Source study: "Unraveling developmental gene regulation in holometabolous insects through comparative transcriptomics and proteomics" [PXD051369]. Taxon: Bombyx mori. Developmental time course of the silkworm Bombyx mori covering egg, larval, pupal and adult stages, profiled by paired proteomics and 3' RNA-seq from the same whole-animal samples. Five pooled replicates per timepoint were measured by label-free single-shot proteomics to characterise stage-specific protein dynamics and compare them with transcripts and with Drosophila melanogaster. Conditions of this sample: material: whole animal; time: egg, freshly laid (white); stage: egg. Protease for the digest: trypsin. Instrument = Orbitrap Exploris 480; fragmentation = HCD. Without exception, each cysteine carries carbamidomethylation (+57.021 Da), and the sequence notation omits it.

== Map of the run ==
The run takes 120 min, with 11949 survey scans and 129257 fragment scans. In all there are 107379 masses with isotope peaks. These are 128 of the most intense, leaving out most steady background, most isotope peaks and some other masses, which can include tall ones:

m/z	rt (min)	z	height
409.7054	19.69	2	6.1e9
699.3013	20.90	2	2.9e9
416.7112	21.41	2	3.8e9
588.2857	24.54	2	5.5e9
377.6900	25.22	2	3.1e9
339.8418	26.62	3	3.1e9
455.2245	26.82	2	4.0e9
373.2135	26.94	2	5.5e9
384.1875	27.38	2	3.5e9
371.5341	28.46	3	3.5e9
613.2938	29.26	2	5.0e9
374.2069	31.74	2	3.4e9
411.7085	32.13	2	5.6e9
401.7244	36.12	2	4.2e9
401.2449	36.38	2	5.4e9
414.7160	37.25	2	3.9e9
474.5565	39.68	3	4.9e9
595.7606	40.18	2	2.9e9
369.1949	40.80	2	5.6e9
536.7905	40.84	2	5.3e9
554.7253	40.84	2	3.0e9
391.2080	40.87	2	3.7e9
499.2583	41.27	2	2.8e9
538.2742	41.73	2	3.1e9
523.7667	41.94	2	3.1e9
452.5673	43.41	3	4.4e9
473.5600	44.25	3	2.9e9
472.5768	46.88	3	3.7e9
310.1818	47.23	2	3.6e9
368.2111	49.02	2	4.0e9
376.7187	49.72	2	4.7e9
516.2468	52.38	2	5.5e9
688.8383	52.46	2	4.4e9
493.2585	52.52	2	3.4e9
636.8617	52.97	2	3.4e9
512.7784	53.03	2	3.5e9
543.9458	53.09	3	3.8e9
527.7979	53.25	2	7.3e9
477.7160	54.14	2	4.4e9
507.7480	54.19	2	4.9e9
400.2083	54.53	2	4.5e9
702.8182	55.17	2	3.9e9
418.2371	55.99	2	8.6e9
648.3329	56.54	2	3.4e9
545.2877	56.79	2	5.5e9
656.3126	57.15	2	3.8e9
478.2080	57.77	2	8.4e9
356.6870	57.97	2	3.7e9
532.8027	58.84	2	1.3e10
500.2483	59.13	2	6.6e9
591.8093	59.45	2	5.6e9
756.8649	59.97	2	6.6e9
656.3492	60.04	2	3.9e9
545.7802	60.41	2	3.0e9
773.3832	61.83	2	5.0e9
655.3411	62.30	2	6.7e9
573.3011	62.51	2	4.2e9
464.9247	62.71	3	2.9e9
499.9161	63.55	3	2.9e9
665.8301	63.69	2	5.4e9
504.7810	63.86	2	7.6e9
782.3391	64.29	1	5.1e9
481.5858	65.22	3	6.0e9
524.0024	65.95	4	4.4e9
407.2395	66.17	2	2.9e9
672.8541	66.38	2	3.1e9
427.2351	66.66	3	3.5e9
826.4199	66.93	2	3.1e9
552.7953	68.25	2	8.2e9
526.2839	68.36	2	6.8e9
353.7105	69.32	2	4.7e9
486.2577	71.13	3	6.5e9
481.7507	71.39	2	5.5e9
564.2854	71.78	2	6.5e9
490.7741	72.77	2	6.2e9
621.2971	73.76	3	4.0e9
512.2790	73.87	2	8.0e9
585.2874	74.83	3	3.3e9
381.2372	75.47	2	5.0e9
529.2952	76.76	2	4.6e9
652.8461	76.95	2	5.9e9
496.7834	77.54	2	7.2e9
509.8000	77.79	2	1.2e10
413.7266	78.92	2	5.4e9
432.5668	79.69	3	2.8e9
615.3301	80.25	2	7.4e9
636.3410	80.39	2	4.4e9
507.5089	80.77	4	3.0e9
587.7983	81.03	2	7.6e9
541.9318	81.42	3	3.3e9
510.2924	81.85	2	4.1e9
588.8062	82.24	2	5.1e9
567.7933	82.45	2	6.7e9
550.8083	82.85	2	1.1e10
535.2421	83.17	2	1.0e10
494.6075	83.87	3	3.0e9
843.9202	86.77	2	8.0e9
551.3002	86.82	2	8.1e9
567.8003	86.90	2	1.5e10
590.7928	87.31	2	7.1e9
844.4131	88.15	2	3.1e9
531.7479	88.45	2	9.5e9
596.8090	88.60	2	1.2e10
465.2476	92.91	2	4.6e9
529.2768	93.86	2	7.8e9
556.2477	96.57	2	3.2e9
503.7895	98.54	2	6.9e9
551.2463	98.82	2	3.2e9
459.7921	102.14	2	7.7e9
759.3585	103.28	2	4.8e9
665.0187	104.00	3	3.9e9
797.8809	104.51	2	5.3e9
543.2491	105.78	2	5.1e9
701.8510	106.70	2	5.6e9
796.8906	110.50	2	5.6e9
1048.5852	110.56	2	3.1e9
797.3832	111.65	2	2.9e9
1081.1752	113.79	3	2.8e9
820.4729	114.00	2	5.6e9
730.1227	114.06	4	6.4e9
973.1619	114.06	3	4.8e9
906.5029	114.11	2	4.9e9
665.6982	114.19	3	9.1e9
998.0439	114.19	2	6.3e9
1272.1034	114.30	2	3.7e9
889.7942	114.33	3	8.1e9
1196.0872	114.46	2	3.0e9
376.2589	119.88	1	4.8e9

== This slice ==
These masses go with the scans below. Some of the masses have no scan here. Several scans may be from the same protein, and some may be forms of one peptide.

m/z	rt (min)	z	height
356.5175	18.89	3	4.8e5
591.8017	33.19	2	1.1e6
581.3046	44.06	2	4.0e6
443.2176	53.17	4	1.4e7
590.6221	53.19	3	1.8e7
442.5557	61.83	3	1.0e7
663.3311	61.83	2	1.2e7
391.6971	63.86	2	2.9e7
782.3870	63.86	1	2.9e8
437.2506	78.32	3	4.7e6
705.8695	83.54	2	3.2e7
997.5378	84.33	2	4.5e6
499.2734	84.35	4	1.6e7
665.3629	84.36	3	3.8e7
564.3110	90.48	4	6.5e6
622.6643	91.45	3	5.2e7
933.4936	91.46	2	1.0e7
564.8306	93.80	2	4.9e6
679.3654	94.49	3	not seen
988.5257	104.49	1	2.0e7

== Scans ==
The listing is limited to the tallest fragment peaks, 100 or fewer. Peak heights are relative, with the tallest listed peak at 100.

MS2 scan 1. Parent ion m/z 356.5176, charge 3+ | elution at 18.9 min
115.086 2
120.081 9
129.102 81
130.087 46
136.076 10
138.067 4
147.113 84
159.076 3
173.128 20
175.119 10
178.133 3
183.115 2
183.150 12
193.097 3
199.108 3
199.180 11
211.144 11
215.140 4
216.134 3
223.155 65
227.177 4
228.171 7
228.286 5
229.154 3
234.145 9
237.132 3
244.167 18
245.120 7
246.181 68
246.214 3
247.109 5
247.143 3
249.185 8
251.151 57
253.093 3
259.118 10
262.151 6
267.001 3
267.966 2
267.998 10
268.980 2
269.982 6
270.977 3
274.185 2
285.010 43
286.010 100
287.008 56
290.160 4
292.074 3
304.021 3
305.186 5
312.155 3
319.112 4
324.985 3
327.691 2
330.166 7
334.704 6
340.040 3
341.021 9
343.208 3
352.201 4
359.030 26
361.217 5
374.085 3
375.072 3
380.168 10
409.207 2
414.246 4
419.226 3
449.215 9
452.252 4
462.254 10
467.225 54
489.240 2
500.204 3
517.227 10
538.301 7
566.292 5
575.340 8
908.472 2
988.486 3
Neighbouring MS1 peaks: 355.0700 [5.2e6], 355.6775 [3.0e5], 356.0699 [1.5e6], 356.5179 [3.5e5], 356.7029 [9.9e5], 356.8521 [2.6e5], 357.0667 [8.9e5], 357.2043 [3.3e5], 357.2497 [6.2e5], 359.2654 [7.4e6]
Candidate peptides: {"HGANHVFASK": "85%"}
Peak assignments: 120.081 [F immonium], 129.102 [y1-18], 130.087 [y1-17], 147.113 [y1], 216.134 [y2-18], 234.145 [y2], 259.118 [b5^2+], 305.186 [y3], 380.168 [b4], 452.252 [y4], 500.204 [b5-17], 517.227 [b5]

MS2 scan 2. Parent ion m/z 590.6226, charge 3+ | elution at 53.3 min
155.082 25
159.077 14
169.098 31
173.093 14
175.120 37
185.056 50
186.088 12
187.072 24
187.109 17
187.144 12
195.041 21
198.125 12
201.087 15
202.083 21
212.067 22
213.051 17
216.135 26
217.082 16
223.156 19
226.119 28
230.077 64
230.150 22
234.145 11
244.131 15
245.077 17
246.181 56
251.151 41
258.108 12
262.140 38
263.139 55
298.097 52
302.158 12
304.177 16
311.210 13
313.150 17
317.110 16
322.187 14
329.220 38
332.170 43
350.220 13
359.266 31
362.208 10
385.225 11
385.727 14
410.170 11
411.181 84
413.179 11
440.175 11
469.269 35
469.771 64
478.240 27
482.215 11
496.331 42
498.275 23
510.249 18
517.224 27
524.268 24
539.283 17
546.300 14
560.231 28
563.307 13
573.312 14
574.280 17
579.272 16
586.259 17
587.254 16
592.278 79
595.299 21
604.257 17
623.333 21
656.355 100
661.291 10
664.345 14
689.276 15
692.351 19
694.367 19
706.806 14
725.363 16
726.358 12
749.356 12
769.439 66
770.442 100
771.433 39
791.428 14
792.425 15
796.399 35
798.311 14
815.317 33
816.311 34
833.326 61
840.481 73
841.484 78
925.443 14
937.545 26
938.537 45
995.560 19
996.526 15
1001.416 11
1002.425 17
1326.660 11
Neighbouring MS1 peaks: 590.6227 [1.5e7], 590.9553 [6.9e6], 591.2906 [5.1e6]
Candidate peptides: {"DNSKDESGPALCHLVK": "99%"}
Peak assignments: 202.083 [a2], 212.067 [b2-18], 213.051 [b2-17], 226.119 [internal GPA], 230.077 [b2], 246.181 [y2], 313.150 [internal SGPA], 317.110 [b3], 350.220 [internal HLV], 359.266 [y3], 385.225 [y6^2+], 411.181 [internal LCH], 469.269 [y8^2+], 496.331 [y4], 510.249 [internal CHLV], 524.268 [internal LCHL], 560.231 [b5], 579.272 [internal PALCH], 656.355 [y5], 689.276 [b6], 769.439 [y6], 815.317 [b8-18], 816.311 [b8-17], 833.326 [b8], 840.481 [y7], 841.484 [y7 13C], 1001.416 [b10]

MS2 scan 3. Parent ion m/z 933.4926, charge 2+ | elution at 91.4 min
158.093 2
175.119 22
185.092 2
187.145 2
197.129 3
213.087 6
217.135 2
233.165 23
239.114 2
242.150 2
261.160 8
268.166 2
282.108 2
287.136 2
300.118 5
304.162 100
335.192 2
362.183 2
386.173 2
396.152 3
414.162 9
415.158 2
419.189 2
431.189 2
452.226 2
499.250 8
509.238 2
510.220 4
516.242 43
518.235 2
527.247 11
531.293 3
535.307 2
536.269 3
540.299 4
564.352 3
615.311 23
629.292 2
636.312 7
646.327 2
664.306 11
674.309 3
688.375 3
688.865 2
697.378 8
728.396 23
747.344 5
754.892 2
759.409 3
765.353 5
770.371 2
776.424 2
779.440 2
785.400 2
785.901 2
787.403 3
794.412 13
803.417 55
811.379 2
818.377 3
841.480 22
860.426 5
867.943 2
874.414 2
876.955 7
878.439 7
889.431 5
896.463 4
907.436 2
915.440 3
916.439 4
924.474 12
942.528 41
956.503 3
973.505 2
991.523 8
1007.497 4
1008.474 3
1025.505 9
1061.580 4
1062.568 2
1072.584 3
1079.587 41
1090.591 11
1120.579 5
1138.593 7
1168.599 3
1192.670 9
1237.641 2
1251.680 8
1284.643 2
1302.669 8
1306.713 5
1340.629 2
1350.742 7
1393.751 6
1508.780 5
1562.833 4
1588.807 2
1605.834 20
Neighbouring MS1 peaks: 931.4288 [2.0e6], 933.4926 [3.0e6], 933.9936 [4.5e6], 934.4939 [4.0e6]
Candidate peptides: {"LFPDSNLHTIIVPDER": "99%"}
Peak assignments: 158.093 [y1-17], 175.119 [y1], 185.092 [internal PD-28], 197.129 [internal VP], 213.087 [internal PD], 233.165 [a2], 239.114 [internal HT], 261.160 [b2], 282.108 [internal PDS-18], 287.136 [y2-17], 300.118 [internal PDS], 304.162 [y2], 414.162 [internal PDSN], 419.189 [y3], 452.226 [internal SNLH], 516.242 [y4], 527.247 [internal PDSNL], 531.293 [y9-18^2+], 540.299 [y9^2+], 615.311 [y5], 664.306 [internal PDSNLH], 674.309 [b6], 688.375 [y12-18^2+], 688.865 [y12-17^2+], 697.378 [y12^2+], 728.396 [y6], 754.892 [y13^2+], 759.409 [a7], 770.371 [b7-17], 787.403 [b7], 794.412 [y14-18^2+], 803.417 [y14^2+], 841.480 [y7], 867.943 [y15-18^2+], 876.955 [y15^2+], 907.436 [b8-17], 942.528 [y8], 1007.497 [b9-18], 1008.474 [b9-17], 1025.505 [b9], 1061.580 [y9-18], 1062.568 [y9-17], 1079.587 [y9], 1120.579 [b10-18], 1138.593 [b10], 1192.670 [y10], 1251.680 [b11], 1306.713 [y11], 1350.742 [b12], 1393.751 [y12], 1508.780 [y13], 1562.833 [b14], 1588.807 [y14-17], 1605.834 [y14]

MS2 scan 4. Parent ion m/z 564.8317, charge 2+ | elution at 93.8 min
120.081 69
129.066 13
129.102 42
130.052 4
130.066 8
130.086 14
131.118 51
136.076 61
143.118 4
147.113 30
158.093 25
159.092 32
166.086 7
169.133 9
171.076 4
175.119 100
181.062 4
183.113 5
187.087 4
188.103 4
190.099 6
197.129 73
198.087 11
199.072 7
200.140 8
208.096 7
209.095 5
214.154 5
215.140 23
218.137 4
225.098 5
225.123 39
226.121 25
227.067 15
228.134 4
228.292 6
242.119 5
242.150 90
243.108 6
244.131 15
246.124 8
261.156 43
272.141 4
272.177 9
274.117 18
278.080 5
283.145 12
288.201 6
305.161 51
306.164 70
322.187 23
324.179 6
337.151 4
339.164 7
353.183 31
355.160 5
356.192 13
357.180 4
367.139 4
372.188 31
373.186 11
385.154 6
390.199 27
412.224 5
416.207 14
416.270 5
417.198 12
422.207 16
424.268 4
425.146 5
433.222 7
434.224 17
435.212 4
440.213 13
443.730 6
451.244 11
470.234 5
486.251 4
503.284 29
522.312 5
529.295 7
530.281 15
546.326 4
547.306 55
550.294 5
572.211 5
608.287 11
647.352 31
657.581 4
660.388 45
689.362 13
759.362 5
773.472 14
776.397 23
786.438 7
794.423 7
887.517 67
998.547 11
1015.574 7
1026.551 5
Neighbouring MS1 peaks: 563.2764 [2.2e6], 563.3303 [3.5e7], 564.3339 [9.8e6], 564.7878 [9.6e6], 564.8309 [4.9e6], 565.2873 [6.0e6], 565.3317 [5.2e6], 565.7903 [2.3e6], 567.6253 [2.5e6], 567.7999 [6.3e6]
Candidate peptides: {"LQNILMQLR": "99%"}
Peak assignments: 158.093 [y1-17], 175.119 [y1], 214.154 [a2], 225.123 [b2-17], 242.150 [b2], 288.201 [y2], 322.187 [y5-17^2+], 339.164 [b3-17], 356.192 [b3], 529.295 [y4-18], 530.281 [y4-17], 547.306 [y4], 660.388 [y5], 773.472 [y6], 887.517 [y7], 998.547 [y8-17], 1015.574 [y8]

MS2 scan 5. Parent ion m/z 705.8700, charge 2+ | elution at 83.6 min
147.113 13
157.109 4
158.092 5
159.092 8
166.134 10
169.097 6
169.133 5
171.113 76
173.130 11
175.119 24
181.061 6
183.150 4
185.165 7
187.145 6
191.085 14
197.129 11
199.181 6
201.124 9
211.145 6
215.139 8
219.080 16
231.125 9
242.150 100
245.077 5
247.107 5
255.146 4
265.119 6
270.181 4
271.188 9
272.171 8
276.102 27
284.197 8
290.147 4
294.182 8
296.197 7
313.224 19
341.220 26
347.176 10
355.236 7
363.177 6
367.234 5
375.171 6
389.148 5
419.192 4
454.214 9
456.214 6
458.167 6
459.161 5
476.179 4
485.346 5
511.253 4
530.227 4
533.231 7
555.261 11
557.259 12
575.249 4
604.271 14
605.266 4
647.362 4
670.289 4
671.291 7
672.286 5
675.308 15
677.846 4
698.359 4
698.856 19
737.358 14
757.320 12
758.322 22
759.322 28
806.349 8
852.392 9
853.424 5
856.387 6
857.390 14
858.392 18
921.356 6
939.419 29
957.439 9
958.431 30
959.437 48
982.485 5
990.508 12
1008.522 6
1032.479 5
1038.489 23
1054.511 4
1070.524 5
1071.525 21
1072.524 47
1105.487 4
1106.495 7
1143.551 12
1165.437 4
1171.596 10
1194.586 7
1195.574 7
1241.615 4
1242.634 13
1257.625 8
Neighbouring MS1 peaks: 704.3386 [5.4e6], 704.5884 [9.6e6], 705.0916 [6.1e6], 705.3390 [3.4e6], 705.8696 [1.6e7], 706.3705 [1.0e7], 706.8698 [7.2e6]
Candidate peptides: {"AVAVITVSDTCFK": "99%"}
Peak assignments: 147.113 [y1], 171.113 [b2], 242.150 [b3], 270.181 [internal VAV], 284.197 [internal AVI], 294.182 [y2], 313.224 [a4], 341.220 [b4], 454.214 [y3], 555.261 [y4], 670.289 [y5], 757.320 [y6], 856.387 [y7], 939.419 [y8-18], 957.439 [y8], 1070.524 [y9]

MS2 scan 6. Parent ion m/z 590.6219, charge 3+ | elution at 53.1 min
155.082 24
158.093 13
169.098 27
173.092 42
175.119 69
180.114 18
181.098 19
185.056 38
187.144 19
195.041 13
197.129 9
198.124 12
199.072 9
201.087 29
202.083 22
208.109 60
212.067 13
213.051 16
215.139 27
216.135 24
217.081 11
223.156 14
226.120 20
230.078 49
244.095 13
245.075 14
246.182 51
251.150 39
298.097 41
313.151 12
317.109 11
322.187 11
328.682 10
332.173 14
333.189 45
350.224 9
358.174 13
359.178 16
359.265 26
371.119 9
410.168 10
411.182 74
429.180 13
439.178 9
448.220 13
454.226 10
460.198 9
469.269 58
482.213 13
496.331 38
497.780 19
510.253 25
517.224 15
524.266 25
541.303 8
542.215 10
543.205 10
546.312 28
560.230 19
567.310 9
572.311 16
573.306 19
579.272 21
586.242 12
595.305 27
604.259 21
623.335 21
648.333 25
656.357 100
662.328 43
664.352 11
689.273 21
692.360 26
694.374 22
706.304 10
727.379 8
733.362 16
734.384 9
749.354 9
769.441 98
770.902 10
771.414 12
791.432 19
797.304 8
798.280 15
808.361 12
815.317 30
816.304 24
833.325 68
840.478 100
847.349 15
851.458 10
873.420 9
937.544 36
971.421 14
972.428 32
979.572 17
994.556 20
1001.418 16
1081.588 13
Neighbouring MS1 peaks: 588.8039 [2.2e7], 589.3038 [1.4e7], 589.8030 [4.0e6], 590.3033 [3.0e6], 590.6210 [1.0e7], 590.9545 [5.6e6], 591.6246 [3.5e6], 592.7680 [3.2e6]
Same precursor as scan 2 and at about the same time. Shared peaks include scan 2's b10, y2, y3, y4, y5, y6, y7 and y8^2+.
Candidate peptides: {"DNSKDESGPALCHLVK": "99%"}
Peak assignments: 202.083 [a2], 212.067 [b2-18], 213.051 [b2-17], 226.120 [internal GPA], 230.078 [b2], 246.182 [y2], 313.151 [internal SGPA], 317.109 [b3], 328.682 [y5^2+], 359.265 [y3], 411.182 [internal LCH], 469.269 [y8^2+], 496.331 [y4], 497.780 [y9^2+], 510.253 [internal CHLV], 524.266 [internal LCHL], 541.303 [y10^2+], 542.215 [b5-18], 543.205 [b5-17], 560.230 [b5], 579.272 [internal PALCH], 656.357 [y5], 689.273 [b6], 692.360 [internal PALCHL], 706.304 [b13^2+], 727.379 [y13^2+], 769.441 [y6], 770.902 [y14^2+], 815.317 [b8-18], 816.304 [b8-17], 833.325 [b8], 840.478 [y7], 937.544 [y8], 994.556 [y9], 1001.418 [b10], 1081.588 [y10]

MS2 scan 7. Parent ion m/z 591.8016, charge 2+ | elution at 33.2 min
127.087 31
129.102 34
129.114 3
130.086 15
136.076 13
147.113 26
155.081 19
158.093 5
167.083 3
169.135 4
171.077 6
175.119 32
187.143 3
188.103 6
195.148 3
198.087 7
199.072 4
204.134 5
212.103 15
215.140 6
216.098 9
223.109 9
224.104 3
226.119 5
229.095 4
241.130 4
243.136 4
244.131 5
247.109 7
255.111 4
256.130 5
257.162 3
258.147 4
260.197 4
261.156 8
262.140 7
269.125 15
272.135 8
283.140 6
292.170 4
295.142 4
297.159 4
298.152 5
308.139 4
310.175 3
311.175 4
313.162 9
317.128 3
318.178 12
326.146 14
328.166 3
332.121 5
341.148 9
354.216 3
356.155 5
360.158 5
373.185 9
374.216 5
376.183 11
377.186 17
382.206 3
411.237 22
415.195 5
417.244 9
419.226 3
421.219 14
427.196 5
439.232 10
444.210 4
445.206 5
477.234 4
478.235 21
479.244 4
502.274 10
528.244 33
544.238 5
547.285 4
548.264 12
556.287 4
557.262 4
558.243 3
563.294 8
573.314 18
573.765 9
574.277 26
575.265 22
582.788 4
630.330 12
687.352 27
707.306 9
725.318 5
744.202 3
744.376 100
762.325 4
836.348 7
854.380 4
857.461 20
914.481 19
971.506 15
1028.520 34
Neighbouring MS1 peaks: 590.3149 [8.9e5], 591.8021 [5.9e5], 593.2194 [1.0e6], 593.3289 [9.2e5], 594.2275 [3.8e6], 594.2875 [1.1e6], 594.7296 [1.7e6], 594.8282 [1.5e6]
Candidate peptides: {"GPGGGLGGGAGAGAAR": "99%"}
Peak assignments: 127.087 [a2], 129.114 [R immonium], 155.081 [b2], 158.093 [y1-17], 175.119 [y1], 212.103 [b3], 241.130 [a4], 269.125 [b4], 298.152 [a5], 308.139 [b5-18], 326.146 [b5], 374.216 [y4], 382.206 [internal PGGGL], 411.237 [a6], 421.219 [b6-18], 439.232 [b6], 478.235 [b7-18], 502.274 [y6], 556.287 [y7-17], 563.294 [y15^2+], 573.314 [y7], 582.788 [p-18^2+], 630.330 [y8], 687.352 [y9], 744.376 [y10], 857.461 [y11], 914.481 [y12], 971.506 [y13], 1028.520 [y14]

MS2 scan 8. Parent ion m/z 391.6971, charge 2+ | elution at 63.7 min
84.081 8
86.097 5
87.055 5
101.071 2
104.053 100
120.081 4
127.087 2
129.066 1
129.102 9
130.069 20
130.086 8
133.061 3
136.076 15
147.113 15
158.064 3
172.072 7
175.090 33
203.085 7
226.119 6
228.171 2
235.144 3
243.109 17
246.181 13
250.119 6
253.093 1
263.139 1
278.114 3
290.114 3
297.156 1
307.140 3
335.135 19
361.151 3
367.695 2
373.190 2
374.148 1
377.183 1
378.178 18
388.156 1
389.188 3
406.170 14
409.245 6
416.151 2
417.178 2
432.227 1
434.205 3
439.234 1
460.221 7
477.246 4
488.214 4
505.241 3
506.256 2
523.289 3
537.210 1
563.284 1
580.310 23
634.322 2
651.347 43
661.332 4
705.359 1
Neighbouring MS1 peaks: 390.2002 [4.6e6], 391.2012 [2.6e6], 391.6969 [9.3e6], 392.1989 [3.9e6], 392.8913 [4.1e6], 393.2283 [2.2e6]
Candidate peptides: {"MAGVYNK": "95%"}
Peak assignments: 84.081 [K-17 immonium], 87.055 [N immonium], 101.071 [internal AG-28], 104.053 [M immonium], 129.066 [internal AG], 129.102 [y1-18], 130.086 [y1-17], 136.076 [Y immonium], 147.113 [y1], 175.090 [a2], 203.085 [b2], 235.144 [internal VY-28], 250.119 [internal YN-28], 263.139 [internal VY], 278.114 [internal YN], 377.183 [internal VYN], 434.205 [internal GVYN], 523.289 [y4], 563.284 [y5-17], 580.310 [y5], 634.322 [y6-17], 651.347 [y6]

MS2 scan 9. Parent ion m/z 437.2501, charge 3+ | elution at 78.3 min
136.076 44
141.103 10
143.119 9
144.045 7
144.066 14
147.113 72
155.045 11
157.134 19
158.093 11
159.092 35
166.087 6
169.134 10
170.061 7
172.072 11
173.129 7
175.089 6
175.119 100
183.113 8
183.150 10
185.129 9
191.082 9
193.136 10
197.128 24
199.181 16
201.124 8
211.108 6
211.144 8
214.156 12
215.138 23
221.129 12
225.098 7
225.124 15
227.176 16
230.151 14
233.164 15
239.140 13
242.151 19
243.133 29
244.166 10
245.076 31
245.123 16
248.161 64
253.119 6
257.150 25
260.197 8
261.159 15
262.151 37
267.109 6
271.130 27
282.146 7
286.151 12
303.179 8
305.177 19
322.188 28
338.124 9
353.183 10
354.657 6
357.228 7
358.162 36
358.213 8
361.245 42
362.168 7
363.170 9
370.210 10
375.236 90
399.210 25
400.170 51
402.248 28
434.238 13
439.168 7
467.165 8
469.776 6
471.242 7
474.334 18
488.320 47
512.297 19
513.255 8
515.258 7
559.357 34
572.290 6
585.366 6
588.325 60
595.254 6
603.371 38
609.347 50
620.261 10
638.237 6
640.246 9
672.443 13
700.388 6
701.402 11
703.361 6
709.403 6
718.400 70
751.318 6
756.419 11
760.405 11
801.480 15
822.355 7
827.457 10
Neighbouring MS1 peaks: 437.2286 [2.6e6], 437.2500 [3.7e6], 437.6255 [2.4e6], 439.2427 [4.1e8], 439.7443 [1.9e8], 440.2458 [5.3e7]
Candidate peptides: {"LQQLAFPLSHR": "98%"}
Peak assignments: 158.093 [y1-17], 175.119 [y1], 214.156 [a2], 225.124 [b2-17], 242.151 [b2], 305.177 [y5^2+], 353.183 [b3-17], 370.210 [b3], 399.210 [y3], 512.297 [y4], 609.347 [y5], 701.402 [b6], 756.419 [y6], 827.457 [y7]

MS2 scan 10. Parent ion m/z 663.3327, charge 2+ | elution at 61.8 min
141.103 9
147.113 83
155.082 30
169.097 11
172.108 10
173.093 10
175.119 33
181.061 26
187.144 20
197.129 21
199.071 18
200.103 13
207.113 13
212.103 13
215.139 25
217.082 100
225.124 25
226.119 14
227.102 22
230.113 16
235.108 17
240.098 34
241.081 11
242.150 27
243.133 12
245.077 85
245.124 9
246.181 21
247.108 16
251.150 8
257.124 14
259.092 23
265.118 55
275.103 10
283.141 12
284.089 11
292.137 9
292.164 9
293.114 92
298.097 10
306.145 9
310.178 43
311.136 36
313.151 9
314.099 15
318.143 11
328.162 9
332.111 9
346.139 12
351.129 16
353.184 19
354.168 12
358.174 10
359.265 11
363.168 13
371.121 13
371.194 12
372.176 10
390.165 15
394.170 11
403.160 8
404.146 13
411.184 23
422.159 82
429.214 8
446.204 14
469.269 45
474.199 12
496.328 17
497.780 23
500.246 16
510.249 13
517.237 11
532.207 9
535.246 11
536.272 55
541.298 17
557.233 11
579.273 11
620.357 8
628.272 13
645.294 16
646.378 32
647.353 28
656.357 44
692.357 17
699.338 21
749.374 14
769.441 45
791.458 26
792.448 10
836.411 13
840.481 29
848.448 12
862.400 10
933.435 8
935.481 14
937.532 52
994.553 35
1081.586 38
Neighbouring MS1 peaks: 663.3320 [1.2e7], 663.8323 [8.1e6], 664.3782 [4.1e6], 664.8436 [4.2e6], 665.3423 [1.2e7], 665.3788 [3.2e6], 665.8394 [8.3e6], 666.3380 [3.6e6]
Relative to scan 6, the neutral mass is about 444.19 Da lighter. The peaks in common include scan 6's y6, y7, y8, y8^2+, y9, y9^2+, y10 and y10^2+. Moved by the same mass: that scan's b6 to 245.077 (b2 here).
Candidate peptides: {"DESGPALCHLVK": "99%"}
Peak assignments: 147.113 [y1], 217.082 [a2], 226.119 [internal GPA], 245.077 [b2], 246.181 [y2], 313.151 [internal SGPA], 314.099 [b3-18], 332.111 [b3], 359.265 [y3], 371.121 [b4-18], 411.184 [internal LCH], 469.269 [y8^2+], 496.328 [y4], 497.780 [y9^2+], 510.249 [internal CHLV], 541.298 [y10^2+], 579.273 [internal PALCH], 656.357 [y5], 692.357 [internal PALCHL], 769.441 [y6], 840.481 [y7], 937.532 [y8], 994.553 [y9], 1081.586 [y10]

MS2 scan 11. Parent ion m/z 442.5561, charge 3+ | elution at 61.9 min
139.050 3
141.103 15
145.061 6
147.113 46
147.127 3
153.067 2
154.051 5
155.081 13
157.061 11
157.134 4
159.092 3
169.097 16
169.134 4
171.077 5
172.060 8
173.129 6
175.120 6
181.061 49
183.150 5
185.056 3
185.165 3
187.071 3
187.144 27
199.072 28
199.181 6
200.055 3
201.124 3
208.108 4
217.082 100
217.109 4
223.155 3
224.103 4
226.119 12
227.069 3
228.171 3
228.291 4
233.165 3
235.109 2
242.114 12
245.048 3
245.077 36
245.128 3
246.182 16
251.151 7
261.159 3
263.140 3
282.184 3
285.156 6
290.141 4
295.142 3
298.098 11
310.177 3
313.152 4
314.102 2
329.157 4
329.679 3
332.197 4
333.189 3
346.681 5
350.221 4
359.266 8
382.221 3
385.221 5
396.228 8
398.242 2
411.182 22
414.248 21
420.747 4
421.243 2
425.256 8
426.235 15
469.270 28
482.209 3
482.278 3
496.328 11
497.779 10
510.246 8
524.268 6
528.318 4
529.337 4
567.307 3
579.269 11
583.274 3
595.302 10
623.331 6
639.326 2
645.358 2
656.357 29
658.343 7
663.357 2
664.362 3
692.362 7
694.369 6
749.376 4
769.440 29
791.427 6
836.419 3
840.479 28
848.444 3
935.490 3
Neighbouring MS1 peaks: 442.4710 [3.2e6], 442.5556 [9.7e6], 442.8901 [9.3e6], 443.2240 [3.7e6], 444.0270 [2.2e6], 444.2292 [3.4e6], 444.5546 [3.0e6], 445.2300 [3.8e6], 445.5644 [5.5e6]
Same neutral mass as scan 10, at another charge and at about the same time. The peaks in common include that scan's y2, y3, y4, y5, y6, y7, y8^2+ and y9^2+.
Candidate peptides: {"DESGPALCHLVK": "99%"}
Peak assignments: 147.113 [y1], 217.082 [a2], 224.103 [internal SGP-18], 226.119 [internal GPA], 227.069 [b2-18], 228.171 [y2-18], 242.114 [internal SGP], 245.077 [b2], 246.182 [y2], 282.184 [internal PAL], 313.152 [internal SGPA], 314.102 [b3-18], 350.221 [internal HLV], 359.266 [y3], 385.221 [y6^2+], 411.182 [internal LCH], 420.747 [y7^2+], 469.270 [y8^2+], 496.328 [y4], 497.779 [y9^2+], 524.268 [internal LCHL], 579.269 [internal PALCH], 639.326 [y5-17], 656.357 [y5], 769.440 [y6], 840.479 [y7]

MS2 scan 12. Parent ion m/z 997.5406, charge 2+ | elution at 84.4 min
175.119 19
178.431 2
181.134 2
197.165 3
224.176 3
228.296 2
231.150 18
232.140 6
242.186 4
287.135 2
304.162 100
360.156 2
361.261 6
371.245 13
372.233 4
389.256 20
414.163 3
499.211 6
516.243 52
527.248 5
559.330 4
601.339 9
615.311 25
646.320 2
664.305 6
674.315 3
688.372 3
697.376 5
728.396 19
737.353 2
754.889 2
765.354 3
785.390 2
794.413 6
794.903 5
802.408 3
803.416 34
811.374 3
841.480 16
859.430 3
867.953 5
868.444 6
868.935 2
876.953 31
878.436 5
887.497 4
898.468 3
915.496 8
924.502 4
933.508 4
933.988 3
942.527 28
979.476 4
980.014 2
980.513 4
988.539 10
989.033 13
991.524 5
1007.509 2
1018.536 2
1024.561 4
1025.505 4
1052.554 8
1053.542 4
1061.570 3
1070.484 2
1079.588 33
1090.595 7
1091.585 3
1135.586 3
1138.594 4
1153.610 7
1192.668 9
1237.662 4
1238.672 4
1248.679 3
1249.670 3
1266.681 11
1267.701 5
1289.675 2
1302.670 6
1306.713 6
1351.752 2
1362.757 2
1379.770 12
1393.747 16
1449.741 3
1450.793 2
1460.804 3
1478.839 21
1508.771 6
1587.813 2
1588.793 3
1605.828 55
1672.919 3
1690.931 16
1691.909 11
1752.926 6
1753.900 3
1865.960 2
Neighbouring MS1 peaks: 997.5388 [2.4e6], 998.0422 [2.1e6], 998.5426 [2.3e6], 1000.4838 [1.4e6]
Relative to scan 3, this peptide measures about 128.10 Da heavier. The peaks in common include scan 3's y11, y12, y12^2+, y13, y13^2+, y14, y14^2+ and y15^2+. Shifted by that mass: that scan's b2 to 389.256 (b3 here), b6 to 802.408 (b7 here), b7 to 915.496 (b8 here), b9 to 1153.610 (b10 here), b10 to 1266.681 (b11 here).
Candidate peptides: {"KLFPDSNLHTIIVPDER": "99%"}
Peak assignments: 175.119 [y1], 224.176 [b2-18], 242.186 [b2], 287.135 [y2-17], 304.162 [y2], 360.156 [internal FPD], 361.261 [a3], 371.245 [b3-18], 372.233 [b3-17], 389.256 [b3], 414.163 [internal PDSN], 499.211 [y4-17], 516.243 [y4], 527.248 [internal PDSNL], 601.339 [b5], 615.311 [y5], 664.305 [internal PDSNLH], 688.372 [b6], 697.376 [y12^2+], 728.396 [y6], 754.889 [y13^2+], 785.390 [b7-17], 794.413 [y14-18^2+], 794.903 [y14-17^2+], 802.408 [b7], 803.416 [y14^2+], 841.480 [y7], 867.953 [y15-18^2+], 868.444 [y15-17^2+], 876.953 [y15^2+], 887.497 [a8], 898.468 [b8-17], 915.496 [b8], 942.527 [y8], 988.539 [p-18^2+], 989.033 [p-17^2+], 1024.561 [a9], 1052.554 [b9], 1061.570 [y9-18], 1079.588 [y9], 1135.586 [b10-18], 1153.610 [b10], 1192.668 [y10], 1248.679 [b11-18], 1249.670 [b11-17], 1266.681 [b11], 1289.675 [y11-17], 1306.713 [y11], 1362.757 [b12-17], 1379.770 [b12], 1393.747 [y12], 1478.839 [b13], 1508.771 [y13], 1587.813 [y14-18], 1588.793 [y14-17], 1605.828 [y14], 1672.919 [b15-18], 1690.931 [b15]

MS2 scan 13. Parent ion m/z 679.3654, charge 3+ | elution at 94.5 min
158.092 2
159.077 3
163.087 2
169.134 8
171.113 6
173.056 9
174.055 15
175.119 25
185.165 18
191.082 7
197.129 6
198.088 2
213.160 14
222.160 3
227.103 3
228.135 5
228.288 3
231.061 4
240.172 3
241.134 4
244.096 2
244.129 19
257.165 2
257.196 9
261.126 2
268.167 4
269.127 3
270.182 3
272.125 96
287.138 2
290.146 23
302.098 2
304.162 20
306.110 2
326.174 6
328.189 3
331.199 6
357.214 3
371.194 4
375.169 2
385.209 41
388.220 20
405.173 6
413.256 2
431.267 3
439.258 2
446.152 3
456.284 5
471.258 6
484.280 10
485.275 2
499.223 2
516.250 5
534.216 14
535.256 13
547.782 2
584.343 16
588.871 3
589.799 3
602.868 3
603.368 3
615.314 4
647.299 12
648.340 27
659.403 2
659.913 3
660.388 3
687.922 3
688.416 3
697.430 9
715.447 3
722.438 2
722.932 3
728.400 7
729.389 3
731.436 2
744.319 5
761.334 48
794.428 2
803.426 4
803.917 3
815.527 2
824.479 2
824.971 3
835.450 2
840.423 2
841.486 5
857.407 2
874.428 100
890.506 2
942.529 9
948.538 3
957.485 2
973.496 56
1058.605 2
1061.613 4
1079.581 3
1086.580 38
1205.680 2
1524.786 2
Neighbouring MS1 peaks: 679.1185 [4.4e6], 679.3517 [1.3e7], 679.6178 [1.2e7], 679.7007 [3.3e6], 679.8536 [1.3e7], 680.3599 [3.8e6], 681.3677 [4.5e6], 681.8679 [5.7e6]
Candidate peptides: {"K[+42.0106]LFPDSNLHTIIVPDER": "30%", "[+42.0106]-KLFPDSNLHTIIVPDER": "5%"}
Too few site-determining ions to place the modification firmly.
Peak assignments, assuming the first: 158.092 [y1-17], 175.119 [y1], 287.138 [y2-17], 304.162 [y2], 413.256 [b3-18], 431.267 [b3], 499.223 [y4-17], 516.250 [y4], 547.782 [b9^2+], 589.799 [b10-17^2+], 615.314 [y5], 728.400 [y6], 803.426 [y14^2+], 841.486 [y7], 942.529 [y8], 1079.581 [y9]

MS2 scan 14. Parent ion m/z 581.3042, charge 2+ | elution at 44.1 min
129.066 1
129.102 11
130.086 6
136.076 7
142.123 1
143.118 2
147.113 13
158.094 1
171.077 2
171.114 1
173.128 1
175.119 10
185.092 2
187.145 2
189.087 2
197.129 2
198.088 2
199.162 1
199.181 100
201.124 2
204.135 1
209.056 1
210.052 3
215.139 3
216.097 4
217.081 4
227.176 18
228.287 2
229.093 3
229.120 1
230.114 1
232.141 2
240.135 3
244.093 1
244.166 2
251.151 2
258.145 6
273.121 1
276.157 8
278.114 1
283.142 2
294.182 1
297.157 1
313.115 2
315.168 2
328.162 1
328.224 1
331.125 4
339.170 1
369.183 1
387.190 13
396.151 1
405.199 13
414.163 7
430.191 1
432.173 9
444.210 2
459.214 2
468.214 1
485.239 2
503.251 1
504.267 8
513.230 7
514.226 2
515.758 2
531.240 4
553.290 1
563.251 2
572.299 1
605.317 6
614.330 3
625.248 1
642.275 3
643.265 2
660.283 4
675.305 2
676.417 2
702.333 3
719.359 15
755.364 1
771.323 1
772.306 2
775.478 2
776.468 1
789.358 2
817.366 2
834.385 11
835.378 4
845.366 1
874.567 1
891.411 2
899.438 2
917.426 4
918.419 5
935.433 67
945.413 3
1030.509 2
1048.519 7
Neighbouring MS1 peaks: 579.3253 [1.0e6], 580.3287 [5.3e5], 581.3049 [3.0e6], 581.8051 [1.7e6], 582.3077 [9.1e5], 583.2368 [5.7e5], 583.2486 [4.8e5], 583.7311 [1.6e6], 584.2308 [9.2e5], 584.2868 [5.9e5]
Candidate peptides: {"LITDNTVEEK": "99%"}
Peak assignments: 129.102 [y1-18], 130.086 [y1-17], 147.113 [y1], 173.128 [internal TV-28], 187.145 [internal IT-28], 189.087 [internal TD-28], 197.129 [internal IT-18], 198.088 [internal NT-18], 199.181 [a2], 201.124 [internal TV], 215.139 [internal IT], 216.097 [internal NT], 217.081 [internal TD], 227.176 [b2], 229.120 [internal VE], 258.145 [y2-18], 276.157 [y2], 297.157 [internal NTV-18], 313.115 [internal TDN-18], 315.168 [internal NTV], 328.224 [b3], 331.125 [internal TDN], 387.190 [y3-18], 405.199 [y3], 430.191 [internal DNTV], 432.173 [internal TDNT], 444.210 [internal ITDN], 459.214 [y8-18^2+], 504.267 [y4], 515.758 [y9-18^2+], 572.299 [p-18^2+], 605.317 [y5], 702.333 [y6-17], 719.359 [y6], 817.366 [y7-17], 834.385 [y7], 917.426 [y8-18], 935.433 [y8], 1030.509 [y9-18], 1048.519 [y9]

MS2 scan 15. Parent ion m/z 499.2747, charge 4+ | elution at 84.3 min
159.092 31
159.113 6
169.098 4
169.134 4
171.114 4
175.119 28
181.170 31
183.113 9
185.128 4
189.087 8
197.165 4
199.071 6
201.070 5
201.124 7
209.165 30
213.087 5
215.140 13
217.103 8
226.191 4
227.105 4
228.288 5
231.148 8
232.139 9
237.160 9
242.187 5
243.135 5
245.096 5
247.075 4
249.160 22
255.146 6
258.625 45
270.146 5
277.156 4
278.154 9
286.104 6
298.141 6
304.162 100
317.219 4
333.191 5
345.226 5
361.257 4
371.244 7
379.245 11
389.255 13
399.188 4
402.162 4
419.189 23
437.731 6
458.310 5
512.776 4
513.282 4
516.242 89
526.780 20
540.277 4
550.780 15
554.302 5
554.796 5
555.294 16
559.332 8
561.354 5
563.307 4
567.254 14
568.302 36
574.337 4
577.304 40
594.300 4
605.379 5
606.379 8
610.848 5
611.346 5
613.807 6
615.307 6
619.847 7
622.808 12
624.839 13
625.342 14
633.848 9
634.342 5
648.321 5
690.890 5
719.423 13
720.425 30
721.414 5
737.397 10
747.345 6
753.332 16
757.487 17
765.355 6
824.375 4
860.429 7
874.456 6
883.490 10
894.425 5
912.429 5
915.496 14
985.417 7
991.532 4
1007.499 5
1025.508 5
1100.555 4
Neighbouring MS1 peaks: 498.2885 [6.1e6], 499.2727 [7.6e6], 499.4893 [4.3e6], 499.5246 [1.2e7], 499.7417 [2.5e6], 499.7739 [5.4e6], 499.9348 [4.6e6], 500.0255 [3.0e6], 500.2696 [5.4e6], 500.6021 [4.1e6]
The same neutral mass as scan 12, at another charge and at about the same time. The peaks in common include that scan's b2, b3, b8, y1, y2, y4 and y5.
Candidate peptides: {"KLFPDSNLHTIIVPDER": "99%"}
Peak assignments: 175.119 [y1], 213.087 [internal PD], 215.140 [internal TI], 242.187 [b2], 258.625 [y4^2+], 304.162 [y2], 361.257 [a3], 371.244 [b3-18], 389.255 [b3], 402.162 [y3-17], 419.189 [y3], 516.242 [y4], 526.780 [b9^2+], 568.302 [b10-18^2+], 577.304 [b10^2+], 615.307 [y5], 624.839 [b11-18^2+], 625.342 [b11-18^2+ 13C], 633.848 [b11^2+], 915.496 [b8]

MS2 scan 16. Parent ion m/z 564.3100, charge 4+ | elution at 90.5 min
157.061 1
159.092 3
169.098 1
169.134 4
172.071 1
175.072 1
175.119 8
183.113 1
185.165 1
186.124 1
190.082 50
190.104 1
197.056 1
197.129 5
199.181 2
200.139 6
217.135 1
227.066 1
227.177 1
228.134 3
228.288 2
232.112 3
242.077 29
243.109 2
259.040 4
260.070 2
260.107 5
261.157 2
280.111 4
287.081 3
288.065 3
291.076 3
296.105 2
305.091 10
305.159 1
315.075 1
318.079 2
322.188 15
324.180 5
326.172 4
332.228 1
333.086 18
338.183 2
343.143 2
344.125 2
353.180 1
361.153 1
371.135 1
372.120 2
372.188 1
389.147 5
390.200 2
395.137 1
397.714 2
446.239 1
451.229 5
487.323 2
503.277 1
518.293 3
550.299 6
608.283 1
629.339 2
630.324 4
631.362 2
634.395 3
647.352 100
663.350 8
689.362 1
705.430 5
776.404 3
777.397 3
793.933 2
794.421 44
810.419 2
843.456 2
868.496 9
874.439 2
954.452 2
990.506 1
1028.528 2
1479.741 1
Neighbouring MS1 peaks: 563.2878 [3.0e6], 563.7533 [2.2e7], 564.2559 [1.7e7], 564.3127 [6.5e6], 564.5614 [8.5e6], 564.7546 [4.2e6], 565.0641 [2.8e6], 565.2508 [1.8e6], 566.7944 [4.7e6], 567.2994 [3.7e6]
Candidate peptides: unidentified

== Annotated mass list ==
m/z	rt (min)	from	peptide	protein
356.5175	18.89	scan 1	HGANHVFASK	Chromatin-remodeling complex ATPase chain Iswi (A0A8R2C6U7)
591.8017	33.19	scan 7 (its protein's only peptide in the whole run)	GPGGGLGGGAGAGAAR	Integrator complex subunit 1 (A0A8R2M8R2) (rests on one peptide)
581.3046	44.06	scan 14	LITDNTVEEK	Chromatin-remodeling complex ATPase chain Iswi (A0A8R2C6U7)
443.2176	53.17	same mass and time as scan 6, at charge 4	DNSKDESGPALCHLVK	BmGphn
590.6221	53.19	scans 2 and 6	DNSKDESGPALCHLVK	BmGphn
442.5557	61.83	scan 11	DESGPALCHLVK	BmGphn
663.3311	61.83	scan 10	DESGPALCHLVK	BmGphn
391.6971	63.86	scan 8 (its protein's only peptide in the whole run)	MAGVYNK	Malate dehydrogenase, mitochondrial (A0A8R1WHB0) (rests on one peptide)
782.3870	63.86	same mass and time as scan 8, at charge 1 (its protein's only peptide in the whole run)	MAGVYNK	Malate dehydrogenase, mitochondrial (A0A8R1WHB0) (rests on one peptide)
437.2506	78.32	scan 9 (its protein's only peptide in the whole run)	LQQLAFPLSHR	phosphatidylinositol-3,5-bisphosphate 3-phosphatase (A0A8R2R4P1) (rests on one peptide)
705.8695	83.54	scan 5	AVAVITVSDTCFK	BmGphn
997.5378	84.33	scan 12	KLFPDSNLHTIIVPDER	BmGphn
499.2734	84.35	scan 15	KLFPDSNLHTIIVPDER	BmGphn
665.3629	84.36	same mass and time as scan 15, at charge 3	KLFPDSNLHTIIVPDER	BmGphn
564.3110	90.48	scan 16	unlabelled	-
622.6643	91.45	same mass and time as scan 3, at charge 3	LFPDSNLHTIIVPDER	BmGphn
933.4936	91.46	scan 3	LFPDSNLHTIIVPDER	BmGphn
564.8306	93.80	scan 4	LQNILMQLR	Chromatin-remodeling complex ATPase chain Iswi (A0A8R2C6U7)
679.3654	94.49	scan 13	K[+42.0106]LFPDSNLHTIIVPDER (only a guess)	BmGphn, if the peptide is right
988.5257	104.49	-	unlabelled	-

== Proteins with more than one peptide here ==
- Scans 1, 4 and 14: 3 peptides of Chromatin-remodeling complex ATPase chain Iswi (101744798, A0A8R2C6U7). These scans cover residues 398-406, 559-568 and 607-616 of its 1026 residues.
- Scans 2, 3, 5, 6, 10, 11, 12 and 15: 5 peptides of Gephyrin (BmGphn, A0A2Z6BY24). These scans cover residues 4-49 of its 616 residues. Scan 13 may belong here too.